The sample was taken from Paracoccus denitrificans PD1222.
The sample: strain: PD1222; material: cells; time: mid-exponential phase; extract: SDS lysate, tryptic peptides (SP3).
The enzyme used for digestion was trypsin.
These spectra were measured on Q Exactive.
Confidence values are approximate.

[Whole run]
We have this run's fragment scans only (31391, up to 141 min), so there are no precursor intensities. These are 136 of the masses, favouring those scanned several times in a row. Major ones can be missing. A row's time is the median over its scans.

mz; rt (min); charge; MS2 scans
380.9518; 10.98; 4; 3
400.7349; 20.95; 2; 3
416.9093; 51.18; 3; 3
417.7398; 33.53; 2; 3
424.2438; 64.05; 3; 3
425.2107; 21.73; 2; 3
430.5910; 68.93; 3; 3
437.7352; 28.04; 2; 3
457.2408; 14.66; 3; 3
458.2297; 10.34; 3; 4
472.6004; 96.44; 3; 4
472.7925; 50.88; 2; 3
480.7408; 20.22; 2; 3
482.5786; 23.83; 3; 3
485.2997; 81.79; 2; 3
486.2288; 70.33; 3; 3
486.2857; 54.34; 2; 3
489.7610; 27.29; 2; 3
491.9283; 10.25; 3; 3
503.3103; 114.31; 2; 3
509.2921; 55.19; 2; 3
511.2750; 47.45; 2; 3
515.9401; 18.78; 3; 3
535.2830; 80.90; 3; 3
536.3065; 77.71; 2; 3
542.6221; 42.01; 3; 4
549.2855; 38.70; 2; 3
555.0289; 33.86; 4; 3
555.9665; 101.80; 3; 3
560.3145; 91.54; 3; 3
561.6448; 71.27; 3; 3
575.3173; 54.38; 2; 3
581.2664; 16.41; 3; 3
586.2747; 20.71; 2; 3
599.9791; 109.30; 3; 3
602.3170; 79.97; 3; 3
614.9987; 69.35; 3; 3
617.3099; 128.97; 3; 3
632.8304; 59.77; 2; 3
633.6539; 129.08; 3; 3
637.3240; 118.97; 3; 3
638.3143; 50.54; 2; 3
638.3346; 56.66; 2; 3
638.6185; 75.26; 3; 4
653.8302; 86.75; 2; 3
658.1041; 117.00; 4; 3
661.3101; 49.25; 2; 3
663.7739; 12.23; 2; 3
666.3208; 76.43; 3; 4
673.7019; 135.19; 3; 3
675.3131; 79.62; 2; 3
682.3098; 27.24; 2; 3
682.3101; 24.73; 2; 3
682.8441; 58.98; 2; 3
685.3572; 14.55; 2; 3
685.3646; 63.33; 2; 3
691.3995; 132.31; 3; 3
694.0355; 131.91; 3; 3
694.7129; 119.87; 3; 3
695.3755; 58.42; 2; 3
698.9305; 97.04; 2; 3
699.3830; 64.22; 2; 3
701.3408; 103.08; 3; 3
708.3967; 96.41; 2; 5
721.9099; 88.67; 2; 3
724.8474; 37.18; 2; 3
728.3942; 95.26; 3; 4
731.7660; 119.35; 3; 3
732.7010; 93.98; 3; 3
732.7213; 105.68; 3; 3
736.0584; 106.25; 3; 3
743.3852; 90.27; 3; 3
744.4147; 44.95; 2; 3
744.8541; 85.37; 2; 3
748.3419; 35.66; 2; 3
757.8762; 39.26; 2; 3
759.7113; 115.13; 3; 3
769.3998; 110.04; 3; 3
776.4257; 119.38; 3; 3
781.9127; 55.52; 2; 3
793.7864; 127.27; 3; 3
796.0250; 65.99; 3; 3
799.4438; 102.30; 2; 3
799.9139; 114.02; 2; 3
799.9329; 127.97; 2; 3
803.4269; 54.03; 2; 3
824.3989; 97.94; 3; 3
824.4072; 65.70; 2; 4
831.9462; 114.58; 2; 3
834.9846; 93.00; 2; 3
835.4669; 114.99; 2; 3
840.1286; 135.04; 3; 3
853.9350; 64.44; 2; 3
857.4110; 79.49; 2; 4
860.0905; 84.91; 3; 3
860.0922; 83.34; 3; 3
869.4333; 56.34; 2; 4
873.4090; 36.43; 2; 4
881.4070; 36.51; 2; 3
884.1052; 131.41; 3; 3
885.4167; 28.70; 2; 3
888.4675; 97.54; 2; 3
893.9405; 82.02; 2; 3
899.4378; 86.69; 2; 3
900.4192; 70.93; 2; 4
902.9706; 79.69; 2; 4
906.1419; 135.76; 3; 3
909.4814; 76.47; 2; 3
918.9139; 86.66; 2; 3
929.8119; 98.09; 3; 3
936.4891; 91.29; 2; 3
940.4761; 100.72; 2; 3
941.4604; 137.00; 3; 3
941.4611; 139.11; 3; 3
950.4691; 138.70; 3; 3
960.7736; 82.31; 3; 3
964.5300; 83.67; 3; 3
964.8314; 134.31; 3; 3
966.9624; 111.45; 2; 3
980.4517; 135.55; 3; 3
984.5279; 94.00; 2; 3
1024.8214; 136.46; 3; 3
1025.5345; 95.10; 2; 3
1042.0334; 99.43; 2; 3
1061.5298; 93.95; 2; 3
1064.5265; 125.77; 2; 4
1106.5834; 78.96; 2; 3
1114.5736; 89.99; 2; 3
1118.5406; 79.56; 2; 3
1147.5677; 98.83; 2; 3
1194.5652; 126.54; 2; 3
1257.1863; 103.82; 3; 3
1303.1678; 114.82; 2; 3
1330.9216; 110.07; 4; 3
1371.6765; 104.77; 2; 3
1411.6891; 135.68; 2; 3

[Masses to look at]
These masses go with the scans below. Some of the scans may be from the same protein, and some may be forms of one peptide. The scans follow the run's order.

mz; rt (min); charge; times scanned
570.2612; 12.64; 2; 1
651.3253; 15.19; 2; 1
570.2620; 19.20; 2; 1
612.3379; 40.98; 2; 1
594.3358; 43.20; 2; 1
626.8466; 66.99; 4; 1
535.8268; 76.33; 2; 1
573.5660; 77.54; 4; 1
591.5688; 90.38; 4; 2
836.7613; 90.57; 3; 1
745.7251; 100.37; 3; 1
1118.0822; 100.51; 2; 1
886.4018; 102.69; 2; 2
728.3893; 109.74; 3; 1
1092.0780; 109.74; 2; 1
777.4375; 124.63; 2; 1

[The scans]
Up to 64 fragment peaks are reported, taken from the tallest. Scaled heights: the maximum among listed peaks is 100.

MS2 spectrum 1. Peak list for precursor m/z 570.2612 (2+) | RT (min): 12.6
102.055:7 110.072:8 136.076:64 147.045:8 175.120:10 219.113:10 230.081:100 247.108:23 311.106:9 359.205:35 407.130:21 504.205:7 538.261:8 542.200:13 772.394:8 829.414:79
Matched peaks:
- Imm-E, 102.055
- Imm-Y, 136.076
- y1+, 175.120
- b2-CH4SO+, 247.108
- b2+, 311.106
- y3+, 359.205
- parent-CH4SO++, 538.261
- y7+, 772.394
- y8+, 829.414
Peptide call: YM[+15.9949]GGEVQPSR
Chance of being right: 0.90
Next best: none close
Source protein: tRNA pseudouridine synthase B (truB, A1B5U1)

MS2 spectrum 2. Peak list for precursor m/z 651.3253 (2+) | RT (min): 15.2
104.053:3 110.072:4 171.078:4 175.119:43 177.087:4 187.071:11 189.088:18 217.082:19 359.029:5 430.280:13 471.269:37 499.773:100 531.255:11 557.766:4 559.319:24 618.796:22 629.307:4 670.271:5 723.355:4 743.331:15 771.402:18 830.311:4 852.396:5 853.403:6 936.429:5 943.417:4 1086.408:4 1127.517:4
Matched peaks:
- b2-H2O+, 171.078
- y1+, 175.119
- int(DA), 187.071
- b2+, 189.088
- y4+, 430.280
- y9++, 499.773
- b5+, 531.255
- y5+, 559.319
- b7+, 743.331
- y7+, 771.402
- b9+, 943.417
- b11+, 1127.517
Peptide call: TSDARPDEAAIR
Chance of being right: 0.99
Next best: none close
Source protein: tRNA pseudouridine synthase B (truB, A1B5U1)

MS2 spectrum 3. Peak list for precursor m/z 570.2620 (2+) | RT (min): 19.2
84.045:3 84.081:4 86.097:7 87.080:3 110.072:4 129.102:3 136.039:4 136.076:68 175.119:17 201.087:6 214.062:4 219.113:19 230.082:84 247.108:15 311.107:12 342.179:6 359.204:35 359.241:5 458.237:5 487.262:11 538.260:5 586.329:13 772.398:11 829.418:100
The same precursor as scan 1, but 7 min later. Recurring here: that scan's b2+, y1+, y3+, y7+ and y8+.
Matched peaks:
- Imm-E-H2O, 84.045
- Imm-Y, 136.076
- y1+, 175.119
- b2-CH4SO+, 247.108
- b2+, 311.107
- y3-NH3+, 342.179
- y3+, 359.204
- y4+, 487.262
- parent-CH4SO++, 538.260
- y5+, 586.329
- y7+, 772.398
- y8+, 829.418
Peptide call: YM[+15.9949]GGEVQPSR
Chance of being right: 0.99
Next best: none close
Source protein: tRNA pseudouridine synthase B (truB, A1B5U1)

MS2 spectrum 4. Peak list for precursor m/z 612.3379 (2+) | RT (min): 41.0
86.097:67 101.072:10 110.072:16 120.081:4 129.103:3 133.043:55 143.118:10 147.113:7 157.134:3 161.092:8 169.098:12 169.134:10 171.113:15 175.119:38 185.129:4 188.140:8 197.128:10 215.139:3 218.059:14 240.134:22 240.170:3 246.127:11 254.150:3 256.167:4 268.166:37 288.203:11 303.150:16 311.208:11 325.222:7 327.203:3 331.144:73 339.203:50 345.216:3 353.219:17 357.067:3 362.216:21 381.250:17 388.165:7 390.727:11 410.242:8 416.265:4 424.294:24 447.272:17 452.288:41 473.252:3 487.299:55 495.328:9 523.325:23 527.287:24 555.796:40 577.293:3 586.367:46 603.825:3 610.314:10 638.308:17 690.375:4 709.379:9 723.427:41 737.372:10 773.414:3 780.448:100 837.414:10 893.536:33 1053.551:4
Matched peaks:
- Imm-L/I, 86.097
- Imm-Q, 101.072
- Imm-H, 110.072
- Imm-C(cam), 133.043
- a2+, 143.118
- b2+, 171.113
- y1+, 175.119
- int(GC[+57.0215]), 218.059
- y2+, 288.203
- a3+, 303.150
- b3+, 331.144
- y6++, 362.216
- int(GC[+57.0215]LG), 388.165
- y7++, 390.727
- y3+, 416.265
- y8++, 447.272
- y4+, 487.299
- y9++, 527.287
- y10++, 555.796
- y5+, 586.367
- parent-NH3++, 603.825
- a6+, 610.314
- b6+, 638.308
- a7+, 709.379
- y6+, 723.427
- b7+, 737.372
- y7+, 780.448
- y8+, 893.536
Peptide call: LGC[+57.0215]LGHVAQLR
Chance of being right: 0.99
Next best: none close
Source protein: tRNA pseudouridine synthase B (truB, A1B5U1)

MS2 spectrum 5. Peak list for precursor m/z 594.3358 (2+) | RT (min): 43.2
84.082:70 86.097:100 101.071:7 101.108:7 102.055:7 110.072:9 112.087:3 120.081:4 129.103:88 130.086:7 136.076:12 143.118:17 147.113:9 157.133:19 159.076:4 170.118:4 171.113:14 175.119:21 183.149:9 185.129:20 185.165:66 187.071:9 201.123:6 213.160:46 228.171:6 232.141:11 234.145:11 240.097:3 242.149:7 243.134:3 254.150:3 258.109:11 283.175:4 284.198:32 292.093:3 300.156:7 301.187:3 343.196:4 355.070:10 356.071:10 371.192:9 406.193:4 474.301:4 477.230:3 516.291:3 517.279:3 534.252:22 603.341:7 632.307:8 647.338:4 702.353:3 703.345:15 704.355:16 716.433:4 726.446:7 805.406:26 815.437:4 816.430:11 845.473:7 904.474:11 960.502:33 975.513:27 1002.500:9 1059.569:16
Matched peaks:
- Imm-K-NH3, 84.082
- Imm-L/I, 86.097
- Imm-K, 101.108
- y1-H2O+, 129.103
- y1-NH3+, 130.086
- int(VA-CO), 143.118
- y1+, 147.113
- int(TG), 159.076
- int(VA), 171.113
- a2+, 185.165
- int(VT), 201.123
- b2+, 213.160
- y2+, 234.145
- b3+, 284.198
- y4+, 406.193
- y5+, 477.230
- y6+, 534.252
- y7+, 647.338
- y8+, 704.355
- y9+, 805.406
- y10+, 904.474
- y11+, 975.513
Peptide call: LVAVTGIGAGDSK
Chance of being right: 0.99
Next best: none close
Source protein: NAD-dependent epimerase/dehydratase (Pden_4571, A1BAU0)
Another precursor seems to contribute: LAGELADAVNGR, charge 2, m/z 593.32; its peaks: y1+ 175.119, b2+ 185.129, y2+ 232.141, b3+ 242.149, b4+ 371.192, y5+ 516.291, y7+ 702.353, y8+ 815.437

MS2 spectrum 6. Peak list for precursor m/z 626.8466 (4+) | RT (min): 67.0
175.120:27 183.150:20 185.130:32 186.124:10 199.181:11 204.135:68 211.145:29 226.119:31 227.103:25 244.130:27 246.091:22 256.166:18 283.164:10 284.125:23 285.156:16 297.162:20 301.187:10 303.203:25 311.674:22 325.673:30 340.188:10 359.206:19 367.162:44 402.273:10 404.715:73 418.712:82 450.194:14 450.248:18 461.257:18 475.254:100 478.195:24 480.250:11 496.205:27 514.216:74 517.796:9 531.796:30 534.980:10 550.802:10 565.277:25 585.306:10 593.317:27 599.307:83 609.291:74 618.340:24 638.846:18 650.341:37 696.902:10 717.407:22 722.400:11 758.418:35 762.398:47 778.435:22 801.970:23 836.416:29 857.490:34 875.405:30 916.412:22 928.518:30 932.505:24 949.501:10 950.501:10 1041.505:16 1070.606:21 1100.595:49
Matched peaks:
- y2-H2O+, 186.124
- y2+, 204.135
- int(PAG), 226.119
- int(VVG), 256.166
- b5++, 297.162
- y3+, 303.203
- b6++, 325.673
- y4+, 402.273
- b7++, 418.712
- b8++, 475.254
- b9++, 531.796
- y12++, 550.802
- b5+, 593.317
- b11++, 638.846
- b6+, 650.341
- y8+, 762.398
- y16++, 778.435
- b7+, 836.416
- y10+, 932.505
- b8+, 949.501
- b8+ iso1, 950.501
- y12+, 1100.595
Peptide call: GREIHGWLIVDKPAGIGSTDVVGK
Chance of being right: 0.99
Next best: none close
Source protein: tRNA pseudouridine synthase B (truB, A1B5U1)

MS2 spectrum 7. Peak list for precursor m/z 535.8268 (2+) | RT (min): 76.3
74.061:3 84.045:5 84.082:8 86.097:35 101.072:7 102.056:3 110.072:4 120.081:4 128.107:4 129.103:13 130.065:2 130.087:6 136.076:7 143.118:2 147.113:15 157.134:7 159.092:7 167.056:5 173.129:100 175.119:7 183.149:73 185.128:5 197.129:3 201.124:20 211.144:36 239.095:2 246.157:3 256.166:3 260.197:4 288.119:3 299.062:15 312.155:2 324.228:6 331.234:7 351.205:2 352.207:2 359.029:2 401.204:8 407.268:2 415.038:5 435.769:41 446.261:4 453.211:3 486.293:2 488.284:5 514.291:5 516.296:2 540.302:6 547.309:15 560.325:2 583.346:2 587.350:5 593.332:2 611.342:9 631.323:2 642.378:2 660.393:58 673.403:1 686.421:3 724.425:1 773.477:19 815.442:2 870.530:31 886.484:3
Matched peaks:
- a1+, 74.061
- Imm-K-NH3, 84.082
- Imm-L/I, 86.097
- y1-H2O+, 129.103
- y1-NH3+, 130.087
- y1+, 147.113
- int(AL-CO), 157.134
- a2+, 173.129
- int(PI-CO), 183.149
- int(AL), 185.128
- int(VP), 197.129
- b2+, 201.124
- int(PI), 211.144
- y2+, 260.197
- int(TDA), 288.119
- int(PIL), 324.228
- y3+, 331.234
- int(LTDA), 401.204
- y8++, 435.769
- y4+, 446.261
- int(PILTD), 540.302
- y5+, 547.309
- int(PILTDA), 611.342
- y6-H2O+, 642.378
- y6+, 660.393
- y7+, 773.477
- y8+, 870.530
Peptide call: TVPILTDALK
Chance of being right: 0.99
Next best: none close
Source protein: tRNA pseudouridine synthase B (truB, A1B5U1)
Another precursor seems to contribute: HSDLPEGWVVIEAR, charge 3, m/z 536.61; its peaks: y1+ 175.119, y2+ 246.157, b4+ 453.211, y4+ 488.284, y5+ 587.350, y6+ 686.421

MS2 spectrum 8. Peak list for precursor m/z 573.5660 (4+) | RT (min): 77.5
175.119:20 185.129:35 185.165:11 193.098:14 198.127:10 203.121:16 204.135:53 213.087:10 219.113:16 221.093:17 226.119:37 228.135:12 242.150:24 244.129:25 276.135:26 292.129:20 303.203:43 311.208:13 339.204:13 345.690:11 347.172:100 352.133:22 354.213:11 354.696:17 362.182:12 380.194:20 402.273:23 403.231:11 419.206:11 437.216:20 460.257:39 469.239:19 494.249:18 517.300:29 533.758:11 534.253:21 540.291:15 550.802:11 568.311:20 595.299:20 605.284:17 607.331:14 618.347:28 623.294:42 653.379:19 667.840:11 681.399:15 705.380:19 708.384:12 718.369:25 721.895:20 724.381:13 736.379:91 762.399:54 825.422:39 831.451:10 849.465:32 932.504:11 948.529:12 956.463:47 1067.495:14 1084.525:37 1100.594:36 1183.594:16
Relative to scan 6, this peptide measures about 213.12 Da lighter. The peaks in common include scan 6's y2+, y3+, y4+, y8+, y10+, y12+ and y12++. Shifted by that mass, divided by the ion's charge: that scan's b5+ to 380.194 (b3+ here), b6+ to 437.216 (b4+ here), b6++ to 219.113 (b4++ here), b7+ to 623.294 (b5+ here), b8+ to 736.379 (b6+ here).
Matched peaks:
- y2+, 204.135
- b4++, 219.113
- int(PAG), 226.119
- int(GIG), 228.135
- int(DK), 244.129
- y3+, 303.203
- int(PAGI), 339.204
- int(KPAG), 354.213
- b3-H2O+, 362.182
- b3+, 380.194
- y4+, 402.273
- b4-H2O+, 419.206
- b4+, 437.216
- int(IHGW), 494.249
- y5+, 517.300
- y12++, 550.802
- a5+, 595.299
- b5-H2O+, 605.284
- y6+, 618.347
- b5+, 623.294
- y7+, 705.380
- a6+, 708.384
- b6-H2O+, 718.369
- y15++, 721.895
- b6+, 736.379
- y8+, 762.399
- b7-H2O+, 831.451
- b7+, 849.465
- y10+, 932.504
- b8+, 948.529
- y12+, 1100.594
Peptide call: EIHGWLIVDKPAGIGSTDVVGK
Chance of being right: 0.99
Next best: none close
Source protein: tRNA pseudouridine synthase B (truB, A1B5U1)
Another precursor seems to contribute: IAGYMVQMGDLHLDR, charge 3, m/z 573.62; its peaks: y1+ 175.119, b2+ 185.129, b3+ 242.150, y3+ 403.231, y4+ 540.291, y5+ 653.379, y7+ 825.422, y8+ 956.463, y9+ 1084.525, y10+ 1183.594

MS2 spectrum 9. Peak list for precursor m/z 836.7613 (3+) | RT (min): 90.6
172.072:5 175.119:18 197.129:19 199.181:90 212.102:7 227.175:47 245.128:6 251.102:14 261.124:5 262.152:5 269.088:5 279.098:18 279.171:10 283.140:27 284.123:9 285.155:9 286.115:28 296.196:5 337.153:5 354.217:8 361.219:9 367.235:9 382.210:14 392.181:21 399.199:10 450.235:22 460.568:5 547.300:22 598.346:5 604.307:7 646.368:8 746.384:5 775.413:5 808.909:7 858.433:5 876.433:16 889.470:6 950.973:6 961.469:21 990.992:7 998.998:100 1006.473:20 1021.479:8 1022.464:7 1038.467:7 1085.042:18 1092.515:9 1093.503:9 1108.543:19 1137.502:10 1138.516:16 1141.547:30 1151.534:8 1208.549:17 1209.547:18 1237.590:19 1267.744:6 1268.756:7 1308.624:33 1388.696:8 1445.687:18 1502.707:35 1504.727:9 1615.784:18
Matched peaks:
- int(NG), 172.072
- y1+, 175.119
- a2+, 199.181
- int(NP), 212.102
- b2+, 227.175
- y2-NH3+, 245.128
- y2+, 262.152
- int(PGQ), 283.140
- int(LNG), 285.155
- int(NGN), 286.115
- y3+, 361.219
- int(PGQV), 382.210
- int(LNGN), 399.199
- y4+, 547.300
- y5+, 646.368
- y6+, 775.413
- b17-H2O++, 858.433
- y8+, 961.469
- y18++, 998.998
- y9+, 1108.543
- y21++, 1141.547
- y10+, 1237.590
- y11+, 1308.624
- y12+, 1445.687
- y13+, 1502.707
- y14+, 1615.784
Peptide call: ILNGNPGQVLGHAEFGEEVWVSR
Chance of being right: 0.99
Next best: none close
Source protein: tRNA pseudouridine synthase B (truB, A1B5U1)

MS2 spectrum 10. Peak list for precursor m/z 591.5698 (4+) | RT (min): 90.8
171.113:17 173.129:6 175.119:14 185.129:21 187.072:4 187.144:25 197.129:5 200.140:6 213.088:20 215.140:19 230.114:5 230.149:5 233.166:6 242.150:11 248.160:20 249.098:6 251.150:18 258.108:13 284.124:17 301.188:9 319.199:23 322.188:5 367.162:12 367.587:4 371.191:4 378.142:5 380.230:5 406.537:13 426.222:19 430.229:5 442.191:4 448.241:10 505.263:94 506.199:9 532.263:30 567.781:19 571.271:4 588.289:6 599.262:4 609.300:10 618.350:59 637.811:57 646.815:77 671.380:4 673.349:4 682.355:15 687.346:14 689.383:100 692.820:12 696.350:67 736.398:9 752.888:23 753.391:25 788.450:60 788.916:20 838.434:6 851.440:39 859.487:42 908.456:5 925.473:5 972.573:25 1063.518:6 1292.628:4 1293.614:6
Matched peaks:
- int(AV), 171.113
- int(LA), 185.129
- int(DA), 187.072
- int(TL-CO), 187.144
- int(TL-H2O), 197.129
- b2+, 200.140
- int(DP), 213.088
- int(TL), 215.140
- int(AGT), 230.114
- y2-H2O+, 230.149
- int(AVA), 242.150
- y2+, 248.160
- int(GEA), 258.108
- int(PDA), 284.124
- y3-H2O+, 301.188
- y3+, 319.199
- int(ALGE), 371.191
- b9++, 426.222
- y4-H2O+, 430.229
- int(PDATG), 442.191
- y4+, 448.241
- y5+, 505.263
- b11++, 532.263
- b12++, 567.781
- b13-H2O++, 609.300
- y6+, 618.350
- b14-H2O++, 637.811
- b14++, 646.815
- y7-H2O+, 671.380
- b22+++, 682.355
- b15-H2O++, 687.346
- y7+, 689.383
- b15++, 696.350
- b16++, 752.888
- b16++ iso1, 753.391
- y8+, 788.450
- b9+, 851.440
- y9+, 859.487
- y10+, 972.573
- b11+, 1063.518
- b14+, 1292.628
Peptide call: KAGHAGTLDPDATGVLAVALGEATK
Chance of being right: 0.99
Next best: none close
Source protein: tRNA pseudouridine synthase B (truB, A1B5U1)

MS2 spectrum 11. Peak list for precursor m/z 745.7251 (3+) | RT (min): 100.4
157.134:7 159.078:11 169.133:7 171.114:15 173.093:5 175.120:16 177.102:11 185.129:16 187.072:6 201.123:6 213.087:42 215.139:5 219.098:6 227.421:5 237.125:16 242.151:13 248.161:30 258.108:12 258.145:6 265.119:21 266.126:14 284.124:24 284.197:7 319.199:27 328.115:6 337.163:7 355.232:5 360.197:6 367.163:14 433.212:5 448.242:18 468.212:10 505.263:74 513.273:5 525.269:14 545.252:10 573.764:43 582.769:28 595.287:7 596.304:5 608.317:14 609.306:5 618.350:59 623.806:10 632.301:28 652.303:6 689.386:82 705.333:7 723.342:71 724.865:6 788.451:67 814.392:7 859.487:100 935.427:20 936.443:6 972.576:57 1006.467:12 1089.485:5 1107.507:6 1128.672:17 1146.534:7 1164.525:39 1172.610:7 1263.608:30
Compared with scan 10, this peptide measures about 128.10 Da lighter. Recurring here: that scan's y3+, y4+, y5+, y6+, y7+, y8+, y9+ and y10+. Shifted by that mass, divided by the ion's charge: scan 10's b9+ to 723.342 (b8+ here), b11+ to 935.427 (b10+ here), b11++ to 468.212 (b10++ here), b14+ to 1164.525 (b13+ here), b14++ to 582.769 (b13++ here).
Matched peaks:
- int(LA-CO), 157.134
- int(GT), 159.078
- int(AV), 171.114
- int(AT), 173.093
- int(LA), 185.129
- int(DA), 187.072
- int(DP), 213.087
- int(TL), 215.139
- int(AVA), 242.151
- y2+, 248.161
- int(GEA), 258.108
- int(TGV), 258.145
- b3+, 266.126
- int(PDA), 284.124
- int(VLA), 284.197
- y3+, 319.199
- int(DPD), 328.115
- b4+, 337.163
- int(LAVA), 355.232
- y4+, 448.242
- b10++, 468.212
- y5+, 505.263
- b12-H2O++, 545.252
- b13-H2O++, 573.764
- b13++, 582.769
- b7+, 608.317
- y6+, 618.350
- b14++, 632.301
- y7+, 689.386
- b8-H2O+, 705.333
- b8+, 723.342
- y8+, 788.451
- y9+, 859.487
- b10+, 935.427
- y10+, 972.576
- b11+, 1006.467
- b12-H2O+, 1089.485
- b12+, 1107.507
- y12+, 1128.672
- b13-H2O+, 1146.534
- b13+, 1164.525
- b14+, 1263.608
Peptide call: AGHAGTLDPDATGVLAVALGEATK
Chance of being right: 0.99
Next best: none close
Source protein: tRNA pseudouridine synthase B (truB, A1B5U1)

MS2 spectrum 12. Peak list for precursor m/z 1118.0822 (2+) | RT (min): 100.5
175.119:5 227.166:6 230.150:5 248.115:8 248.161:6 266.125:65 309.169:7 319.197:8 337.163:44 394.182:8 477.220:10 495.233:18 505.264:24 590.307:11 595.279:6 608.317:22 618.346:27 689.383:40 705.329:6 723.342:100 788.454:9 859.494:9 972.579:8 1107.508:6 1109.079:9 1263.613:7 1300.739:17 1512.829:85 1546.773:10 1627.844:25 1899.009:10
Same neutral mass as scan 11, at another charge and at about the same time. The peaks in common include that scan's y2+, y3+, y5+, y6+, y7+, y8+, y9+ and y10+.
Matched peaks:
- y2-H2O+, 230.150
- b3-H2O+, 248.115
- y2+, 248.161
- b3+, 266.125
- a4+, 309.169
- y3+, 319.197
- b4+, 337.163
- b5+, 394.182
- b6-H2O+, 477.220
- b6+, 495.233
- y5+, 505.264
- b7-H2O+, 590.307
- b7+, 608.317
- y6+, 618.346
- y7+, 689.383
- b8-H2O+, 705.329
- b8+, 723.342
- y8+, 788.454
- y9+, 859.494
- y10+, 972.579
- b12+, 1107.508
- parent-H2O++, 1109.079
- b14+, 1263.613
- y14+, 1300.739
- y16+, 1512.829
- b17+, 1546.773
- y17+, 1627.844
- y20+, 1899.009
Peptide call: AGHAGTLDPDATGVLAVALGEATK
Chance of being right: 0.99
Next best: none close
Source protein: tRNA pseudouridine synthase B (truB, A1B5U1)

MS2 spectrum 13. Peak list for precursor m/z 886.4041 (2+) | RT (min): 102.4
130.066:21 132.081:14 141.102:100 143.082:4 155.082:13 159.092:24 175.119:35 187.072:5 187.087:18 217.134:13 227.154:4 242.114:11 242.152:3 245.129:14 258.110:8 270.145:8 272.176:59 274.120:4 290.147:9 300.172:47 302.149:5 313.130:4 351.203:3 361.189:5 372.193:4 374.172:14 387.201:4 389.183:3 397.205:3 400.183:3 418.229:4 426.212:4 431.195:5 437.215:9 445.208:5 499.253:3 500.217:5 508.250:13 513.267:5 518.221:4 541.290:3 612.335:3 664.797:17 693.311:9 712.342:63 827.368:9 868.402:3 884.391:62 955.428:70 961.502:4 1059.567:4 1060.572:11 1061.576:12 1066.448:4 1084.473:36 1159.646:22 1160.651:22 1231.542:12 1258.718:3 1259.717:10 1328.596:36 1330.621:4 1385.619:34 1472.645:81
Matched peaks:
- int(GP), 155.082
- Imm-W, 159.092
- y1+, 175.119
- int(PF-CO), 217.134
- int(SGP), 242.114
- int(PF), 245.129
- int(EAG), 258.110
- a2+, 272.176
- int(WS), 274.120
- y2+, 290.147
- b2+, 300.172
- int(GPF), 302.149
- int(PFE), 374.172
- b3+, 387.201
- int(SGPF), 389.183
- b4-H2O+, 426.212
- int(GPFE), 431.195
- y3+, 437.215
- int(PFEA), 445.208
- y4+, 508.250
- y12++, 664.797
- y13++, 693.311
- y6+, 712.342
- y7+, 827.368
- y8+, 884.391
- y9+, 955.428
- y10+, 1084.473
- y11+, 1231.542
- y12+, 1328.596
- y13+, 1385.619
- y14+, 1472.645
Peptide call: IWSGPFEAGDGFAFDR
Chance of being right: 0.99
Next best: none close
Source protein: tRNA pseudouridine synthase B (truB, A1B5U1)
Another precursor seems to contribute: AAAGELVVVDSLNIAEAK, charge 2, m/z 885.49; its peaks: b2+ 143.082, b5+ 400.183, y4+ 418.229, b6+ 513.267, b7+ 612.335, y10+ 1059.567

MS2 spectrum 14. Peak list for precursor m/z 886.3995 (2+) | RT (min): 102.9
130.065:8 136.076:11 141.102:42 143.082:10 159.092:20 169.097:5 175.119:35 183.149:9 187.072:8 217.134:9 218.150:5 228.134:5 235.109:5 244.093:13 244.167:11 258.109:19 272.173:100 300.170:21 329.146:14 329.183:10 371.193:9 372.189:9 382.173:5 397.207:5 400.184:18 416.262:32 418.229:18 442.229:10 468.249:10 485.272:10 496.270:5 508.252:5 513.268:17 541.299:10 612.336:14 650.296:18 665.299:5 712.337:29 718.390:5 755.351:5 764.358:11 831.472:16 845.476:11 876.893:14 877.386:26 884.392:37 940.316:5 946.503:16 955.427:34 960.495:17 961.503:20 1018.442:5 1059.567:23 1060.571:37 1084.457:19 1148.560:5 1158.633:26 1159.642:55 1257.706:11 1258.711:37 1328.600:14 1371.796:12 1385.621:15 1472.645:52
Same precursor as scan 13. Recurring here: that scan's y4+, y6+, y8+, y9+, y10+, y12+, y13+ and y14+.
Matched peaks:
- Imm-W, 159.092
- y1+, 175.119
- int(AGD), 244.093
- int(EAG), 258.109
- a2+, 272.173
- b2+, 300.170
- y4+, 508.252
- y6+, 712.337
- y8+, 884.392
- y9+, 955.427
- y10+, 1084.457
- y12+, 1328.600
- y13+, 1385.621
- y14+, 1472.645
Peptide call: IWSGPFEAGDGFAFDR
Chance of being right: 0.90
Next best: none close
Source protein: tRNA pseudouridine synthase B (truB, A1B5U1)

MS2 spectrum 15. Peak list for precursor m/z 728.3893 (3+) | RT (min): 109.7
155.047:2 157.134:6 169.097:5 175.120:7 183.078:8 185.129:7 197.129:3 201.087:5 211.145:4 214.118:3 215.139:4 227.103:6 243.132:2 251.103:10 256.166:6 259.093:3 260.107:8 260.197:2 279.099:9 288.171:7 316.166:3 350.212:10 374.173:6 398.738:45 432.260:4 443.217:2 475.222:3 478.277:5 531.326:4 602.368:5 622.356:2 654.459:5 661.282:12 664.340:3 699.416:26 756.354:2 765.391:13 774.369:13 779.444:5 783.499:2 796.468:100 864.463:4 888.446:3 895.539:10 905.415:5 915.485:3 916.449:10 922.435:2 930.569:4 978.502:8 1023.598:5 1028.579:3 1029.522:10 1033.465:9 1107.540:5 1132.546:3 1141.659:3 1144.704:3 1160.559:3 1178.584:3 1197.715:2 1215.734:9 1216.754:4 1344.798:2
Matched peaks:
- int(AL-CO), 157.134
- int(PA), 169.097
- y1+, 175.120
- int(AL), 185.129
- int(VP), 197.129
- int(LP), 211.145
- int(EI-CO), 215.139
- int(PE), 227.103
- int(EI), 243.132
- b3+, 256.166
- int(MQ), 260.107
- y7++, 350.212
- int(PEF), 374.173
- y8++, 398.738
- y4+, 432.260
- int(PEFT), 475.222
- y5+, 531.326
- y6+, 602.368
- int(PEFTGE), 661.282
- y7+, 699.416
- y8-NH3+, 779.444
- y8+, 796.468
- a9+, 888.446
- y9+, 895.539
- b9+, 916.449
- y10+, 1023.598
- b10+, 1029.522
- b11+, 1160.559
Peptide call: AALPEFTGEIMQVPPAVSAVR
Chance of being right: 0.99
Next best: none close
Source protein: tRNA pseudouridine synthase B (truB, A1B5U1)

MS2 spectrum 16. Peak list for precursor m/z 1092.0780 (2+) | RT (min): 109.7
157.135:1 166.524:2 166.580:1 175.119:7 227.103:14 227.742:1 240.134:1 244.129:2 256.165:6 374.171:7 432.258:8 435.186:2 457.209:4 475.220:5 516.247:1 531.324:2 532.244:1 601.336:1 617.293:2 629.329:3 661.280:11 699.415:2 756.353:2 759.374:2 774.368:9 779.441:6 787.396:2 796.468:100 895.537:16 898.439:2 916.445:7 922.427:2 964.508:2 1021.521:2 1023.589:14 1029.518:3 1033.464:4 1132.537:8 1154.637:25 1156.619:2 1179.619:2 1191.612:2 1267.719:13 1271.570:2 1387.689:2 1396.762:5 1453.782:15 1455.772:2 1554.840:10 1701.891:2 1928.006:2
Same neutral mass as scan 15, at another charge and at about the same time. Recurring here: scan 15's b10+, y1+, y4+, y5+, y7+, y8+, y9+ and y10+.
Matched peaks:
- y1+, 175.119
- int(PE), 227.103
- b3+, 256.165
- int(PEF), 374.171
- y4+, 432.258
- int(EFTG), 435.186
- int(PEFT), 475.220
- y5+, 531.324
- int(PEFTG), 532.244
- a6+, 601.336
- b6+, 629.329
- int(PEFTGE), 661.280
- y7+, 699.415
- y8-NH3+, 779.441
- b8+, 787.396
- y8+, 796.468
- y9+, 895.537
- b9-H2O+, 898.439
- b9+, 916.445
- y18++, 964.508
- y10+, 1023.589
- b10+, 1029.518
- y11+, 1154.637
- y12+, 1267.719
- b13+, 1387.689
- y13+, 1396.762
- y14+, 1453.782
- y15+, 1554.840
- y16+, 1701.891
- y18+, 1928.006
Peptide call: AALPEFTGEIMQVPPAVSAVR
Chance of being right: 0.99
Next best: none close
Source protein: tRNA pseudouridine synthase B (truB, A1B5U1)

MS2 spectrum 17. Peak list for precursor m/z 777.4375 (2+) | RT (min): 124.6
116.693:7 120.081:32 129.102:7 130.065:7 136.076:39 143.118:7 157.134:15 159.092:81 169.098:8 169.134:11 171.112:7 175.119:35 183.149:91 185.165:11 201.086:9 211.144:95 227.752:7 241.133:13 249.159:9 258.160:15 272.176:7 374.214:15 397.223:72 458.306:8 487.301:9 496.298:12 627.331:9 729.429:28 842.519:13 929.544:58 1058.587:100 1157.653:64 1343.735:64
Matched peaks:
- int(LG-CO), 143.118
- Imm-W, 159.092
- int(LG), 171.112
- y1+, 175.119
- a2+, 183.149
- b2+, 211.144
- y4+, 374.214
- b3+, 397.223
- y5+, 487.301
- b4+, 496.298
- y7+, 729.429
- y8+, 842.519
- y9+, 929.544
- y10+, 1058.587
- y11+, 1157.653
- y12+, 1343.735
Peptide call: PLWVESLELLGAAR
Chance of being right: 0.99
Next best: none close
Source protein: tRNA pseudouridine synthase B (truB, A1B5U1)

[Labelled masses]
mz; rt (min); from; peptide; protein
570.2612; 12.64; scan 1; YM[+15.9949]GGEVQPSR; truB
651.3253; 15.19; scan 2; TSDARPDEAAIR; truB
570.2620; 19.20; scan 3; YM[+15.9949]GGEVQPSR; truB
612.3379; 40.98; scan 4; LGC[+57.0215]LGHVAQLR; truB
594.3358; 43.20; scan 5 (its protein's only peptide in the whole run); LVAVTGIGAGDSK; NAD-dependent epimerase/dehydratase (A1BAU0) (rests on one peptide)
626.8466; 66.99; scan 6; GREIHGWLIVDKPAGIGSTDVVGK; truB
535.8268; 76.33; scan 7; TVPILTDALK; truB
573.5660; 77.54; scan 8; EIHGWLIVDKPAGIGSTDVVGK; truB
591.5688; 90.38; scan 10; KAGHAGTLDPDATGVLAVALGEATK; truB
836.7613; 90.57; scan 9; ILNGNPGQVLGHAEFGEEVWVSR; truB
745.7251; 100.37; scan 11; AGHAGTLDPDATGVLAVALGEATK; truB
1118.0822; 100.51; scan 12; AGHAGTLDPDATGVLAVALGEATK; truB
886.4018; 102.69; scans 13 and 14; IWSGPFEAGDGFAFDR; truB
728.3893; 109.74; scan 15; AALPEFTGEIMQVPPAVSAVR; truB
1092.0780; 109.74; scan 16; AALPEFTGEIMQVPPAVSAVR; truB
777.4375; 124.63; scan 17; PLWVESLELLGAAR; truB

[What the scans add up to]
- Scans 1, 2, 3, 4, 6, 7, 8, 9, 10, 11, 12, 13, 14, 15, 16 and 17: 12 peptides of tRNA pseudouridine synthase B (truB, A1B5U1). These scans cover residues 6-29, 38-72, 96-128, 150-163, 189-199, 201-216, 252-274 and 284-293 of its 298 residues.